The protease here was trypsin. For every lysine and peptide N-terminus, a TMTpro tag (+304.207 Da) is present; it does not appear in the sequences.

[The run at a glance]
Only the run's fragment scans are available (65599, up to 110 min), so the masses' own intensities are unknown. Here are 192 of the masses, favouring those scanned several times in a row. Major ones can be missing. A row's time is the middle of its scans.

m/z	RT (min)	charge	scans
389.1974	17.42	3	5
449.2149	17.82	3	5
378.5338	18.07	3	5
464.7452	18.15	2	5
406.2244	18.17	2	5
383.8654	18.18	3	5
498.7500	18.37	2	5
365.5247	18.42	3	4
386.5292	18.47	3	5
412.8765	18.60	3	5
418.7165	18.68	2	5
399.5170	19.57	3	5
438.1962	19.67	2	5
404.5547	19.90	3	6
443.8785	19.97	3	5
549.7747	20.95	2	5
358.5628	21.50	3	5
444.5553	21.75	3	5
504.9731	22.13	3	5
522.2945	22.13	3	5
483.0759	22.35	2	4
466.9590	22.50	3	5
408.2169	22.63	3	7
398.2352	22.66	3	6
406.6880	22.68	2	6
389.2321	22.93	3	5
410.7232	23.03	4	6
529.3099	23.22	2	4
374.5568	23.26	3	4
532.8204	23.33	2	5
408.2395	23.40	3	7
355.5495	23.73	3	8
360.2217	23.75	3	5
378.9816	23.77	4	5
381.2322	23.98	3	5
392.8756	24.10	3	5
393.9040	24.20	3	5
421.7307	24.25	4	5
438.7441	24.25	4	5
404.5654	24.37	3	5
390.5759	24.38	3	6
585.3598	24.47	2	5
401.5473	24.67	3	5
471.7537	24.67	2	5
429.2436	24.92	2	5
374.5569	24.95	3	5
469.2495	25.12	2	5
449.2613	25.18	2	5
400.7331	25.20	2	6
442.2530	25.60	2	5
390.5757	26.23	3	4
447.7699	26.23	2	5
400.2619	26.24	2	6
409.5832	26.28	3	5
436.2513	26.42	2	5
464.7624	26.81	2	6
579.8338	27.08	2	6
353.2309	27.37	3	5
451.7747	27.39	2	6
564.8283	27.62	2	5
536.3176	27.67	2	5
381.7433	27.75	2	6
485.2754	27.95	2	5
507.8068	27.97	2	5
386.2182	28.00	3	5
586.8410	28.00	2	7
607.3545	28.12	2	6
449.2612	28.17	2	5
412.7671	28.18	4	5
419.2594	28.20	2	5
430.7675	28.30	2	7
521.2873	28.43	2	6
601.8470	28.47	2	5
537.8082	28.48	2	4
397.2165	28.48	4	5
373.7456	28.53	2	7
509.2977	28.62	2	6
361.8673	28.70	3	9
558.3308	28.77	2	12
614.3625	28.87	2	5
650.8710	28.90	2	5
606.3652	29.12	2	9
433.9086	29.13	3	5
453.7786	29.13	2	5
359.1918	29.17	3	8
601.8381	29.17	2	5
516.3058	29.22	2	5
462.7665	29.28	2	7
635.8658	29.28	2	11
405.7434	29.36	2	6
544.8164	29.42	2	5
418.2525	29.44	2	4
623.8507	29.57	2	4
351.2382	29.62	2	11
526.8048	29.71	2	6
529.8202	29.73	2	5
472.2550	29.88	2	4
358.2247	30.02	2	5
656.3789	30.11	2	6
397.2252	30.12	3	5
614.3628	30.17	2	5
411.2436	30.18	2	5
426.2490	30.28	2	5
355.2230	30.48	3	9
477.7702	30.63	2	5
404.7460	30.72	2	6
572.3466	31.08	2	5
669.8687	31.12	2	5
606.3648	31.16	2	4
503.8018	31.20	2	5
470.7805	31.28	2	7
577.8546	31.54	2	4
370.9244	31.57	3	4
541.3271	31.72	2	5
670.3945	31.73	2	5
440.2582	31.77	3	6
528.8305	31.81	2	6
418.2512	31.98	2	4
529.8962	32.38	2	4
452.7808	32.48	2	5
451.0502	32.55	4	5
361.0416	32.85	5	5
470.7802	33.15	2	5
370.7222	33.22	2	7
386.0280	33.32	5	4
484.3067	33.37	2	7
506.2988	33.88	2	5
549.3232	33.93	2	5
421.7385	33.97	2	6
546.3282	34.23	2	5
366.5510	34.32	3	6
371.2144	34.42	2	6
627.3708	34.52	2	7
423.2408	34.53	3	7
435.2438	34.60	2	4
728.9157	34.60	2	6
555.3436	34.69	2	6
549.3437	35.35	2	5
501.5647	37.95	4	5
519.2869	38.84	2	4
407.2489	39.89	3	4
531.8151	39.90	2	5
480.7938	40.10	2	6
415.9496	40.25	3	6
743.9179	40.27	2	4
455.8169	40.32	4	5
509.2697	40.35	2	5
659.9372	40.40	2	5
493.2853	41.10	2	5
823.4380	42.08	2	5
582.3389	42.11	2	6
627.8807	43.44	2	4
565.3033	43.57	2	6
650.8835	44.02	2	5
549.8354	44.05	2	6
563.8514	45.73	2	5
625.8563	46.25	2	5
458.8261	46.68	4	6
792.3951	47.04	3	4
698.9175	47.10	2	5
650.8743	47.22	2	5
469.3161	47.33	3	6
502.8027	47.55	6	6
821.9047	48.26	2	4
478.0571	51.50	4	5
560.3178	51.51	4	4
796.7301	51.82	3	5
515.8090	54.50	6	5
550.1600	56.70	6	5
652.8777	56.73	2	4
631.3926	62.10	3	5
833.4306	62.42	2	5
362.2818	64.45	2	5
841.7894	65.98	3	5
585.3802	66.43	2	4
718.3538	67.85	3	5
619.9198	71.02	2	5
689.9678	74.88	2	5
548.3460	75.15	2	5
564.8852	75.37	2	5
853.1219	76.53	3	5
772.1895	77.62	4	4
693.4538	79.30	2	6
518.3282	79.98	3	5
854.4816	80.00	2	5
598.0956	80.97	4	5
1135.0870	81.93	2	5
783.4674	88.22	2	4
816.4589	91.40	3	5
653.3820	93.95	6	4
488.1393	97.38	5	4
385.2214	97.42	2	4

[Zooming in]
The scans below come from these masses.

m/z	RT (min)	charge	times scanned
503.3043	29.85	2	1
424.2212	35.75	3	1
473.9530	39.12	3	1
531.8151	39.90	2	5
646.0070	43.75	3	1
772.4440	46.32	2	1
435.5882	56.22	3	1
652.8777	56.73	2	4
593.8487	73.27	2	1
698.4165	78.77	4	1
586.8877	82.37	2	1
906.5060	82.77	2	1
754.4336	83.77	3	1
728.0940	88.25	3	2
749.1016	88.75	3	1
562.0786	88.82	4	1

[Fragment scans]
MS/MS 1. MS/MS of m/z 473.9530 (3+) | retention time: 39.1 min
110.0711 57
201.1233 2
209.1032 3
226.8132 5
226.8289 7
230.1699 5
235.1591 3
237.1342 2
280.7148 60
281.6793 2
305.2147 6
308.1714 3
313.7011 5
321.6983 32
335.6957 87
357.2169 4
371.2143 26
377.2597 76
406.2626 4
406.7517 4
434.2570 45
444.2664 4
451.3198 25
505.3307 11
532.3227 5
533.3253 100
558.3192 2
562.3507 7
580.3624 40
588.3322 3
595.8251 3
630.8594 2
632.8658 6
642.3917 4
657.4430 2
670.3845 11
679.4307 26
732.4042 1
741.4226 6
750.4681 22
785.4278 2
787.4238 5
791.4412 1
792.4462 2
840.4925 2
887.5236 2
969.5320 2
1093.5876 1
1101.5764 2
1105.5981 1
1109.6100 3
Best match: EVHAVEK (very strong)
Fragment ions: [(110.0711, "imm(H)"), (209.1032, "internal HA"), (237.1342, "internal VH"), (281.6793, "y2-H2O²⁺"), (305.2147, "tag ion"), (308.1714, "internal VHA"), (335.6957, "b3²⁺"), (371.2143, "b4²⁺"), (406.2626, "a1"), (434.2570, "b1"), (444.2664, "y5²⁺"), (451.3198, "y1"), (505.3307, "a2"), (533.3253, "b2"), (562.3507, "y2-H2O"), (580.3624, "y2"), (642.3917, "a3"), (670.3845, "b3"), (679.4307, "y3"), (741.4226, "b4"), (750.4681, "y4"), (840.4925, "b5"), (887.5236, "y5"), (969.5320, "b6")]

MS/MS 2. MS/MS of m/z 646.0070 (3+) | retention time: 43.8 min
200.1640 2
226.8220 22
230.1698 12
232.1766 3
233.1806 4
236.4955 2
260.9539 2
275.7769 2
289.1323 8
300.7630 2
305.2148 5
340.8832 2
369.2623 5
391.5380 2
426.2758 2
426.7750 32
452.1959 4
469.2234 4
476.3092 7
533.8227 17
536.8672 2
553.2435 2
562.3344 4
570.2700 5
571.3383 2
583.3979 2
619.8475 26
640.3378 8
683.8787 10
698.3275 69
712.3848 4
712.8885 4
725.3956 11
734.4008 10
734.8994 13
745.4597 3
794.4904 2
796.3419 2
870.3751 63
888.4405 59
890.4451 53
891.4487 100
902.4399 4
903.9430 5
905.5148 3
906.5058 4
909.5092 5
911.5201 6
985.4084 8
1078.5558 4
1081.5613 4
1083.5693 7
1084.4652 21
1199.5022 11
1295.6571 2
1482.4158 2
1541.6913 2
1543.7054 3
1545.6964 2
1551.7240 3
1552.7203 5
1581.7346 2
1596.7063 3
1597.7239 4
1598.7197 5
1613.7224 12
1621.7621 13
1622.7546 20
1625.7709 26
Best match: KDVDGDQTYMR (very strong)
Fragment ions: [(289.1323, "y2-NH3"), (305.2148, "tag ion"), (369.2623, "b1²⁺"), (426.7750, "b2²⁺"), (452.1959, "y3-NH3"), (469.2234, "y3"), (476.3092, "b3²⁺"), (533.8227, "b4²⁺"), (553.2435, "y4-NH3"), (562.3344, "b5²⁺"), (570.2700, "y4"), (619.8475, "b6²⁺"), (640.3378, "precursor-NH3³⁺"), (683.8787, "b7²⁺"), (698.3275, "y5"), (725.3956, "b8-H2O²⁺"), (734.4008, "b8²⁺"), (734.8994, "b8²⁺ isotope"), (870.3751, "y7"), (985.4084, "y8"), (1084.4652, "y9"), (1199.5022, "y10")]

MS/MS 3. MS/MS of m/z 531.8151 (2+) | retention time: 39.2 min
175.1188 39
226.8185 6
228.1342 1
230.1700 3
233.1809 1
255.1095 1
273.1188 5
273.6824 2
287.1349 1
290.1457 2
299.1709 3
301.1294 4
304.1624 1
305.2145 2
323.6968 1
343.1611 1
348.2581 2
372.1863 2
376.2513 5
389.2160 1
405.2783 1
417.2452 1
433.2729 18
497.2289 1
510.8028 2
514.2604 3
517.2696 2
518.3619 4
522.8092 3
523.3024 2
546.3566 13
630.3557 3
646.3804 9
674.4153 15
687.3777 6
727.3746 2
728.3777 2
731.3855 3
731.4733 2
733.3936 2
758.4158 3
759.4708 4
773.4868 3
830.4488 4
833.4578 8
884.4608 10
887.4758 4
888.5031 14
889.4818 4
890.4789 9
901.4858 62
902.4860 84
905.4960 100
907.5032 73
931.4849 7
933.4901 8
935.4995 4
Best match: AGIQVDR (very strong)
Fragment ions: [(175.1188, "y1"), (273.1188, "y2-NH3"), (290.1457, "y2"), (299.1709, "internal GIQ"), (305.2145, "tag ion"), (343.1611, "internal QVD"), (348.2581, "a1"), (372.1863, "y3-NH3"), (376.2513, "b1"), (389.2160, "y3"), (405.2783, "a2"), (433.2729, "b2"), (517.2696, "y4"), (518.3619, "a3"), (522.8092, "precursor-H2O²⁺"), (523.3024, "precursor-NH3²⁺"), (546.3566, "b3"), (630.3557, "y5"), (674.4153, "b4"), (687.3777, "y6"), (773.4868, "b5"), (888.5031, "b6")]

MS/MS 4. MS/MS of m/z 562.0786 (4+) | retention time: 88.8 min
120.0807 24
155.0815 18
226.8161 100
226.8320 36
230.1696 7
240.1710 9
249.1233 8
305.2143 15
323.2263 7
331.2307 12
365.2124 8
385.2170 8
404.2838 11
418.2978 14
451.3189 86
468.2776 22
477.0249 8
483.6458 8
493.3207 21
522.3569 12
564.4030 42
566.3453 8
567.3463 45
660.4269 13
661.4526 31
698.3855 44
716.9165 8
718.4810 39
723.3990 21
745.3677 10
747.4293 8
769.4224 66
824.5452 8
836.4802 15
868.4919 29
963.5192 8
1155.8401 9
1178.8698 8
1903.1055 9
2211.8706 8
Best match: YVMAVFTGSPGIGPLK (very strong)
Fragment ions: [(120.0807, "imm(F)"), (155.0815, "internal PG"), (249.1233, "internal FT"), (305.2143, "tag ion"), (331.2307, "y3²⁺"), (451.3189, "y1"), (468.2776, "b1"), (493.3207, "y7²⁺"), (564.4030, "y2"), (567.3463, "b2"), (661.4526, "y3"), (698.3855, "b3"), (718.4810, "y4"), (769.4224, "b4"), (868.4919, "b5")]

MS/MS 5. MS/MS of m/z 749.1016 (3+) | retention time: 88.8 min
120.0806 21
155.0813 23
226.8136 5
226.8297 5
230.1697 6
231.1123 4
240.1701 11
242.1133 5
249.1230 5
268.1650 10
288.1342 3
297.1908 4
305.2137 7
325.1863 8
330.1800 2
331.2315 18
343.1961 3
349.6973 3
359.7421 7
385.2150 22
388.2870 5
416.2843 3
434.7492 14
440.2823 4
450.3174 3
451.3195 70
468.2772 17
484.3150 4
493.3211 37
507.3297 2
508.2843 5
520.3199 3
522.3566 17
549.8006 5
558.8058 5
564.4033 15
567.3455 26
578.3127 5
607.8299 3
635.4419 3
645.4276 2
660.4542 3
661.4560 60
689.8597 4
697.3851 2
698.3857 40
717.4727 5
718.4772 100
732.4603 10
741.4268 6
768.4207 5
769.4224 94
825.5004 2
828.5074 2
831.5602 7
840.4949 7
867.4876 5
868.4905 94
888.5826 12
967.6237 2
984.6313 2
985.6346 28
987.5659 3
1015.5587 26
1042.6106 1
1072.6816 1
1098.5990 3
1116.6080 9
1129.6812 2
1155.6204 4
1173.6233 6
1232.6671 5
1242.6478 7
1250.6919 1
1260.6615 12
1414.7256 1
Same neutral mass as scan 4, in a different charge state and at about the same time. Recurring here: scan 4's b4, b5, y1, y2, y3, y3²⁺, y4 and y7²⁺.
Best match: YVMAVFTGSPGIGPLK (very strong)
Fragment ions: [(120.0806, "imm(F)"), (155.0813, "internal PG"), (231.1123, "internal FT-H2O"), (242.1133, "internal GSP"), (249.1230, "internal FT"), (268.1650, "internal PGI"), (305.2137, "tag ion"), (325.1863, "internal PGIG"), (331.2315, "y3²⁺"), (359.7421, "y4²⁺"), (416.2843, "y5²⁺"), (440.2823, "a1"), (451.3195, "y1"), (468.2772, "b1"), (493.3211, "y7²⁺"), (564.4033, "y2"), (567.3455, "b2"), (661.4560, "y3"), (698.3857, "b3"), (718.4772, "y4"), (741.4268, "a4"), (769.4224, "b4"), (831.5602, "y5"), (840.4949, "a5"), (868.4905, "b5"), (888.5826, "y6"), (985.6346, "y7"), (987.5659, "a6"), (1015.5587, "b6"), (1098.5990, "b7-H2O"), (1116.6080, "b7"), (1129.6812, "y9"), (1155.6204, "b8-H2O"), (1173.6233, "b8"), (1232.6671, "a9"), (1242.6478, "b9-H2O"), (1260.6615, "b9"), (1414.7256, "b11")]

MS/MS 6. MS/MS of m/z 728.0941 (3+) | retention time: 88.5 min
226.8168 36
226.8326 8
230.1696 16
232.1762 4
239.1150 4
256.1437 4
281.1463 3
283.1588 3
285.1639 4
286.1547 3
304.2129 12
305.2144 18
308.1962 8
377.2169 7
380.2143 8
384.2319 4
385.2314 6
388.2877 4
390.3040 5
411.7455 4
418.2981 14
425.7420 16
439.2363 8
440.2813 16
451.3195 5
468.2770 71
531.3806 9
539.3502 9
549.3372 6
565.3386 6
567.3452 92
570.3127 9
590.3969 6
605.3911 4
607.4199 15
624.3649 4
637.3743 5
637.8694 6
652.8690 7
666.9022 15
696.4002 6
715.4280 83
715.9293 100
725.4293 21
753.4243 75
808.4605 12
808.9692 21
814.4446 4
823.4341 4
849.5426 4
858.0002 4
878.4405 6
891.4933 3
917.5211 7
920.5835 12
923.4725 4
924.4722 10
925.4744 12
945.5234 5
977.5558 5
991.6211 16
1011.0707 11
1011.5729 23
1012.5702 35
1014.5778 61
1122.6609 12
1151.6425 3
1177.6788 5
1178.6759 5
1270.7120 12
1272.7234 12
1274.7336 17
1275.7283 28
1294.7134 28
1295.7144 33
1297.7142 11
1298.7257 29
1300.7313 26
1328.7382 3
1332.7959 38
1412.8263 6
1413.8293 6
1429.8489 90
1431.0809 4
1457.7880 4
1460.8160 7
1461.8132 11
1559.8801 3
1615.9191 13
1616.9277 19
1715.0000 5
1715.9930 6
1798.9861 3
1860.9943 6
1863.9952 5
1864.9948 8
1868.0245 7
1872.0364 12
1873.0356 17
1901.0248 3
Best match: YVWPPLMAAIEKR (very strong)
Fragment ions: [(286.1547, "internal VW"), (304.2129, "y2²⁺"), (305.2144, "tag ion"), (308.1962, "internal PPL"), (439.2363, "internal PPLM"), (440.2813, "a1"), (468.2770, "b1"), (539.3502, "a2"), (549.3372, "b2-H2O"), (567.3452, "b2"), (590.3969, "y2-NH3"), (607.4199, "y2"), (666.9022, "y9²⁺"), (715.4280, "y10²⁺"), (715.9293, "y10²⁺ isotope"), (725.4293, "a3"), (753.4243, "b3"), (808.4605, "y11²⁺"), (808.9692, "y11²⁺ isotope"), (849.5426, "y4"), (858.0002, "y12²⁺"), (920.5835, "y5"), (991.6211, "y6"), (1122.6609, "y7"), (1332.7959, "y9"), (1412.8263, "y10-NH3"), (1413.8293, "y10-NH3 isotope"), (1429.8489, "y10"), (1615.9191, "y11"), (1616.9277, "y11 isotope"), (1715.0000, "y12"), (1715.9930, "y12 isotope")]

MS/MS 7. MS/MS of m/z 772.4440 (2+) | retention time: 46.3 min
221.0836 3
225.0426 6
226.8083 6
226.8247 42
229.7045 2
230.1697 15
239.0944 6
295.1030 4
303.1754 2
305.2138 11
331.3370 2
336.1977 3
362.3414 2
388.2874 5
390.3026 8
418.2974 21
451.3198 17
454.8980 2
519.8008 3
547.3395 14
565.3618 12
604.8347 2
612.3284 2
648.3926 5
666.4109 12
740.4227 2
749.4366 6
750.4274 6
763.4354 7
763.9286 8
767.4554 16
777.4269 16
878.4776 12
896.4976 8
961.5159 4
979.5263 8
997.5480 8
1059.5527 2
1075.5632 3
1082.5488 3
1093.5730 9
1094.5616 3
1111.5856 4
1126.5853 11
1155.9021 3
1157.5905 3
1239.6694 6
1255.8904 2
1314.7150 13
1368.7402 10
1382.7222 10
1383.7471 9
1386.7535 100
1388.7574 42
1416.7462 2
Best match: LQ[Deamidated]TETTNK (very strong)
Fragment ions: [(305.2138, "tag ion"), (390.3026, "a1"), (418.2974, "b1"), (451.3198, "y1"), (547.3395, "b2"), (565.3618, "y2"), (648.3926, "b3"), (666.4109, "y3"), (749.4366, "a4"), (750.4274, "y4-NH3"), (763.4354, "precursor-H2O²⁺"), (763.9286, "precursor-NH3²⁺"), (767.4554, "y4"), (777.4269, "b4"), (878.4776, "b5"), (896.4976, "y5"), (961.5159, "b6-H2O"), (979.5263, "b6"), (997.5480, "y6"), (1075.5632, "b7-H2O"), (1093.5730, "b7"), (1126.5853, "y7")]

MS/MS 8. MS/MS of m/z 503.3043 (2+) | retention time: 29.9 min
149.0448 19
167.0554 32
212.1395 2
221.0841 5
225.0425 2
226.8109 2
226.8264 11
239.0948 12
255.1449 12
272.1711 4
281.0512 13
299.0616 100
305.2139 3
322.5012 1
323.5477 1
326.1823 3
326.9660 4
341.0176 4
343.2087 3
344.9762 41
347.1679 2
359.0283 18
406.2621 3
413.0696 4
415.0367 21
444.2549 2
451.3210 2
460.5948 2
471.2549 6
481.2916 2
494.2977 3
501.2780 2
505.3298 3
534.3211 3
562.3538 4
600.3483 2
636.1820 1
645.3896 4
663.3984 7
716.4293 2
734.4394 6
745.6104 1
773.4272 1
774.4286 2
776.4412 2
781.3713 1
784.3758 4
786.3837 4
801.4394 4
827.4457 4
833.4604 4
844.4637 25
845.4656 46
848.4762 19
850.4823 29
Best match: TVGTAPR (strong)
Fragment ions: [(255.1449, "y2-NH3"), (272.1711, "y2"), (305.2139, "tag ion"), (326.1823, "y3-NH3"), (343.2087, "y3"), (406.2621, "b1"), (444.2549, "y4"), (494.2977, "precursor-H2O²⁺"), (501.2780, "y5"), (505.3298, "b2"), (562.3538, "b3"), (600.3483, "y6"), (645.3896, "b4-H2O"), (663.3984, "b4"), (716.4293, "b5-H2O"), (734.4394, "b5")]

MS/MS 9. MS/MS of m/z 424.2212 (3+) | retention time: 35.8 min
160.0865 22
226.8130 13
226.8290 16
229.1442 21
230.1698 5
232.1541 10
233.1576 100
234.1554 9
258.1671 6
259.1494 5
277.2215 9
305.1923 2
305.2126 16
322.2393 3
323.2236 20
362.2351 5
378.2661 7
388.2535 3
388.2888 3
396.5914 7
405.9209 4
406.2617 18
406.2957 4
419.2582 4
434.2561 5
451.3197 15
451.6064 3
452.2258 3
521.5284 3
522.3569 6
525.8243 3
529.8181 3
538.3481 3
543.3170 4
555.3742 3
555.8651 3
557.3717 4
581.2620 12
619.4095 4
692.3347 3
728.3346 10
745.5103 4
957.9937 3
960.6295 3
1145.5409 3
Best match: THFENYR (moderate)
Fragment ions: [(305.2126, "tag ion"), (378.2661, "a1"), (406.2617, "b1"), (452.2258, "y3"), (543.3170, "b2"), (581.2620, "y4"), (728.3346, "y5")]

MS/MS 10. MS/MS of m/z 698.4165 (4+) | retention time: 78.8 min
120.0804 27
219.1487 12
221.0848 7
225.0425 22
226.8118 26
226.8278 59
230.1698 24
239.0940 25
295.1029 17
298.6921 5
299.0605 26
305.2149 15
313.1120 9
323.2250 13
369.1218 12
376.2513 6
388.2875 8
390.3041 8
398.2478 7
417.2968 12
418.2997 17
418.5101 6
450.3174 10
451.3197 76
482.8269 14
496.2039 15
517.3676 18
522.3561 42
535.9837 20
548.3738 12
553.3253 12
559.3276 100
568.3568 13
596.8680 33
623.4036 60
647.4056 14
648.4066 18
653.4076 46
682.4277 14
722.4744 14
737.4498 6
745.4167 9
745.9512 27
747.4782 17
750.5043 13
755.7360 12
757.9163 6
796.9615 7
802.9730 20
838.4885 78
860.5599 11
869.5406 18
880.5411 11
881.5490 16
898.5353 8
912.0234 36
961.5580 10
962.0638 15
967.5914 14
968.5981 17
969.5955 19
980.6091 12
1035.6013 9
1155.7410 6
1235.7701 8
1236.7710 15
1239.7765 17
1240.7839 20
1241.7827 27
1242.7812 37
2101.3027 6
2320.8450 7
Best match: AGKVGNGIGQNAFVFVTAK (very strong)
Fragment ions: [(120.0804, "imm(F)"), (305.2149, "tag ion"), (376.2513, "b1"), (451.3197, "y1"), (482.8269, "b4²⁺"), (522.3561, "y2"), (568.3568, "b6²⁺"), (596.8680, "b7²⁺"), (623.4036, "y3"), (653.4076, "b8²⁺"), (722.4744, "y4"), (745.9512, "b10²⁺"), (802.9730, "b11²⁺"), (838.4885, "b12²⁺"), (869.5406, "y5"), (912.0234, "b13²⁺"), (961.5580, "b14²⁺"), (962.0638, "b14²⁺ isotope")]

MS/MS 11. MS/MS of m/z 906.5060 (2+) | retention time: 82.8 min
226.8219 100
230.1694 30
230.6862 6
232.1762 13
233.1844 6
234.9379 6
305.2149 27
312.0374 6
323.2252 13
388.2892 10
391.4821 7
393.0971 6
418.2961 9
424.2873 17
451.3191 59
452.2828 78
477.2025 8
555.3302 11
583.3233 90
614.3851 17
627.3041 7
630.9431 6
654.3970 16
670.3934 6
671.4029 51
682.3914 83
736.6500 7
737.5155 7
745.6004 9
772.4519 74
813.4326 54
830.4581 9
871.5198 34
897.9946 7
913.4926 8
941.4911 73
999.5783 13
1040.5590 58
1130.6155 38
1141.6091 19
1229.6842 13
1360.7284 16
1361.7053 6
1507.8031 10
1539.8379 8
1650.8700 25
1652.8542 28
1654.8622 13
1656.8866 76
Best match: FMVMQVTGYK (very strong)
Fragment ions: [(305.2149, "tag ion"), (424.2873, "a1"), (451.3191, "y1"), (452.2828, "b1"), (555.3302, "a2"), (583.3233, "b2"), (614.3851, "y2"), (654.3970, "a3"), (671.4029, "y3"), (682.3914, "b3"), (772.4519, "y4"), (813.4326, "b4"), (871.5198, "y5"), (897.9946, "precursor-NH3²⁺"), (913.4926, "a5"), (941.4911, "b5"), (999.5783, "y6"), (1040.5590, "b6"), (1130.6155, "y7"), (1141.6091, "b7"), (1229.6842, "y8"), (1360.7284, "y9")]

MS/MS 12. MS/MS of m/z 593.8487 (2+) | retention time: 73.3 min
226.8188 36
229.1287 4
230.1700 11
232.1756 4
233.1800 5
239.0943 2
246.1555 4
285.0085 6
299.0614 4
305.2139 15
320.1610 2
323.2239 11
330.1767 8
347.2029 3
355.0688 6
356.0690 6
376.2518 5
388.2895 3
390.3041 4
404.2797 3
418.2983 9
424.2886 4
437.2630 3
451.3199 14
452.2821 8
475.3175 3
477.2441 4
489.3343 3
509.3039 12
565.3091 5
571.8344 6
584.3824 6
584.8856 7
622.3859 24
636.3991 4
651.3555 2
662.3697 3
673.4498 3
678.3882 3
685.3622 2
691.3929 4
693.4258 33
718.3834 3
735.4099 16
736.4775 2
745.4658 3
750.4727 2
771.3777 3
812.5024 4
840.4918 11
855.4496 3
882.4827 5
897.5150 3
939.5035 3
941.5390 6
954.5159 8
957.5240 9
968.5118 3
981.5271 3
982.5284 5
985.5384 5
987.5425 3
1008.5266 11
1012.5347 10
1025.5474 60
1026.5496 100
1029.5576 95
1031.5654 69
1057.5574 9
Best match: FGIAFTAR (very strong)
Fragment ions: [(229.1287, "y2-NH3"), (246.1555, "y2"), (305.2139, "tag ion"), (330.1767, "y3-NH3"), (347.2029, "y3"), (424.2886, "a1"), (452.2821, "b1"), (477.2441, "y4-NH3"), (509.3039, "b2"), (565.3091, "y5"), (622.3859, "b3"), (678.3882, "y6"), (693.4258, "b4"), (718.3834, "y7-NH3"), (735.4099, "y7"), (812.5024, "a5"), (840.4918, "b5"), (941.5390, "b6")]

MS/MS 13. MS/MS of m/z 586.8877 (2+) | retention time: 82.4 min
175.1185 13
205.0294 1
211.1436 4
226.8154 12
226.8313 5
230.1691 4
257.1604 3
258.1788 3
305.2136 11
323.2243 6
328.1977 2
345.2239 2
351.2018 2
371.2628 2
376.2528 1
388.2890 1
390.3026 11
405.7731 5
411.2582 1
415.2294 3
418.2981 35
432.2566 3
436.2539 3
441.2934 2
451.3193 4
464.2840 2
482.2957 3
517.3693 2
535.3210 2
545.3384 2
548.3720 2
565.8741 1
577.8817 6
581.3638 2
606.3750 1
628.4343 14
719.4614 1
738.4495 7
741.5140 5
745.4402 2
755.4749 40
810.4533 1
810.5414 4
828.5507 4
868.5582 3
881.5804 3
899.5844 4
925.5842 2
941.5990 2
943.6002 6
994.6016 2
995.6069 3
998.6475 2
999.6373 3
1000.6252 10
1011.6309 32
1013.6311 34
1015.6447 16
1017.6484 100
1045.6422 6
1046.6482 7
Best match: LPLLSAVR (very strong)
Fragment ions: [(175.1185, "y1"), (257.1604, "y2-NH3"), (305.2136, "tag ion"), (328.1977, "y3-NH3"), (345.2239, "y3"), (390.3026, "a1"), (411.2582, "internal PLLS"), (415.2294, "y4-NH3"), (418.2981, "b1"), (432.2566, "y4"), (482.2957, "internal PLLSA"), (545.3384, "y5"), (577.8817, "precursor-H2O²⁺"), (581.3638, "internal PLLSAV"), (628.4343, "b3"), (738.4495, "y7-NH3"), (741.5140, "b4"), (755.4749, "y7"), (810.5414, "b5-H2O"), (828.5507, "b5"), (881.5804, "b6-H2O"), (899.5844, "b6"), (998.6475, "b7")]

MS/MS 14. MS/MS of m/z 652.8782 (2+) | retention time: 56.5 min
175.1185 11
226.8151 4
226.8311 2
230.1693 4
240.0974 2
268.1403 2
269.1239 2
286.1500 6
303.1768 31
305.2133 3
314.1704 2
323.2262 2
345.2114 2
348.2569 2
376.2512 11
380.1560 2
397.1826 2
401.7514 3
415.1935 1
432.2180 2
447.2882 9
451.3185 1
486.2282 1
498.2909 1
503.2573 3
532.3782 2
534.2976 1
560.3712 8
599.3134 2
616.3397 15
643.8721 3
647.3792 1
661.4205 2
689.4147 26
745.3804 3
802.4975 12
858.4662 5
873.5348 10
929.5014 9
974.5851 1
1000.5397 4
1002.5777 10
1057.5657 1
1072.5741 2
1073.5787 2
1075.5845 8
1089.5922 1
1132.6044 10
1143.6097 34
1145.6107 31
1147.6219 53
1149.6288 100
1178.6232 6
Best match: AALELAEQR (very strong)
Fragment ions: [(175.1185, "y1"), (286.1500, "y2-NH3"), (303.1768, "y2"), (305.2133, "tag ion"), (314.1704, "internal ALE"), (348.2569, "a1"), (376.2512, "b1"), (415.1935, "y3-NH3"), (432.2180, "y3"), (447.2882, "b2"), (486.2282, "y4-NH3"), (503.2573, "y4"), (532.3782, "a3"), (560.3712, "b3"), (599.3134, "y5-NH3"), (616.3397, "y5"), (643.8721, "precursor-H2O²⁺"), (661.4205, "a4"), (689.4147, "b4"), (745.3804, "y6"), (802.4975, "b5"), (858.4662, "y7"), (873.5348, "b6"), (929.5014, "y8"), (974.5851, "a7"), (1002.5777, "b7")]

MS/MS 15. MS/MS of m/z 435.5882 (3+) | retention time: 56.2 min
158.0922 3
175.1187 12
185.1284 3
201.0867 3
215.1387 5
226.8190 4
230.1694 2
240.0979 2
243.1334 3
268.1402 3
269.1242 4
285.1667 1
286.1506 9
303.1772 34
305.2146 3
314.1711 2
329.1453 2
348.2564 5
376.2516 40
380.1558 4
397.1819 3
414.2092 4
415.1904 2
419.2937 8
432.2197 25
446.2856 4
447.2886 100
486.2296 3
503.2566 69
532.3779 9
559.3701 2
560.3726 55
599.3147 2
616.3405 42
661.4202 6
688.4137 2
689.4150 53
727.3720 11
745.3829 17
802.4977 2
The same neutral mass as scan 14, at another charge and at about the same time. Recurring here: that scan's b4, b5, y1, y2, y3, y4, y5 and y6.
Best match: AALELAEQR (very strong)
Fragment ions: [(158.0922, "y1-NH3"), (175.1187, "y1"), (185.1284, "internal AL"), (201.0867, "internal AE"), (215.1387, "internal LE-CO"), (243.1334, "internal LE"), (285.1667, "y2-H2O"), (286.1506, "y2-NH3"), (303.1772, "y2"), (305.2146, "tag ion"), (314.1711, "internal ALE"), (329.1453, "internal AEQ"), (348.2564, "a1"), (376.2516, "b1"), (414.2092, "y3-H2O"), (415.1904, "y3-NH3"), (419.2937, "a2"), (432.2197, "y3"), (447.2886, "b2"), (486.2296, "y4-NH3"), (503.2566, "y4"), (532.3779, "a3"), (560.3726, "b3"), (599.3147, "y5-NH3"), (616.3405, "y5"), (661.4202, "a4"), (689.4150, "b4"), (727.3720, "y6-H2O"), (745.3829, "y6"), (802.4977, "b5")]

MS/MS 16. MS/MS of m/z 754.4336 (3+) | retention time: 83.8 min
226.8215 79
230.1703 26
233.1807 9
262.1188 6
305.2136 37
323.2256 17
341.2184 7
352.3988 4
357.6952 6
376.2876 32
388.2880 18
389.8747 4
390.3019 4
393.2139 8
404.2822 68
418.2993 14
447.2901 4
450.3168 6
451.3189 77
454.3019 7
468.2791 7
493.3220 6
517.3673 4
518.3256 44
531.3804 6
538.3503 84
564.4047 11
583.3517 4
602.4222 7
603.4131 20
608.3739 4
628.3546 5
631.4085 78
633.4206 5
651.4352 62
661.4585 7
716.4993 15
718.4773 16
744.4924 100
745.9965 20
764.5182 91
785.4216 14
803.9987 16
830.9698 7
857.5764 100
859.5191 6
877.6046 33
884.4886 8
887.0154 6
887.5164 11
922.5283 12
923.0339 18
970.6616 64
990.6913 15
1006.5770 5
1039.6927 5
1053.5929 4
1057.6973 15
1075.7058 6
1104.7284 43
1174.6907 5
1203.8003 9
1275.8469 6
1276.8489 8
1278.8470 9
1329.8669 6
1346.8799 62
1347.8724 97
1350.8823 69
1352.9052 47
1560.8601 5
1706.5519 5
Against scan 4, this peptide measures about 15.99 Da heavier. The peaks in common include that scan's b1, y1, y2, y3, y4 and y7²⁺. Shifted by that mass: scan 4's b4 to 785.4216, b5 to 884.4886.
Best match: YVM[Oxidation]AVFTGSPGIGPLK (strong)
Fragment ions: [(305.2136, "tag ion"), (451.3189, "y1"), (468.2791, "b1"), (493.3220, "y7²⁺"), (564.4047, "y2"), (661.4585, "y3"), (718.4773, "y4"), (785.4216, "b4"), (884.4886, "b5")]
Probably mixed in: VNLILISK [z=2] - b2 518.3256, y2 538.3503, b3 631.4085, y3 651.4352, b4 744.4924, y4 764.5182, b5 857.5764, y5 877.6046, b6 970.6616, y6 990.6913, b7 1057.6973, y7 1104.7284

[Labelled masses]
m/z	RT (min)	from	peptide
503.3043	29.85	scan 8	TVGTAPR
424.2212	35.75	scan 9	THFENYR (uncertain)
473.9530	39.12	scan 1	EVHAVEK
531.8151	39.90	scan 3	AGIQVDR
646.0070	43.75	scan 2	KDVDGDQTYMR
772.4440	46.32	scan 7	LQ[Deamidated]TETTNK
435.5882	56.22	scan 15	AALELAEQR
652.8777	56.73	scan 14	AALELAEQR
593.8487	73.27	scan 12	FGIAFTAR
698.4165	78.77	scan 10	AGKVGNGIGQNAFVFVTAK
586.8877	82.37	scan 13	LPLLSAVR
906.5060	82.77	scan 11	FMVMQVTGYK
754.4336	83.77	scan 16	YVM[Oxidation]AVFTGSPGIGPLK
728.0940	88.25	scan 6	YVWPPLMAAIEKR
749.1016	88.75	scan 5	YVMAVFTGSPGIGPLK
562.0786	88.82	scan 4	YVMAVFTGSPGIGPLK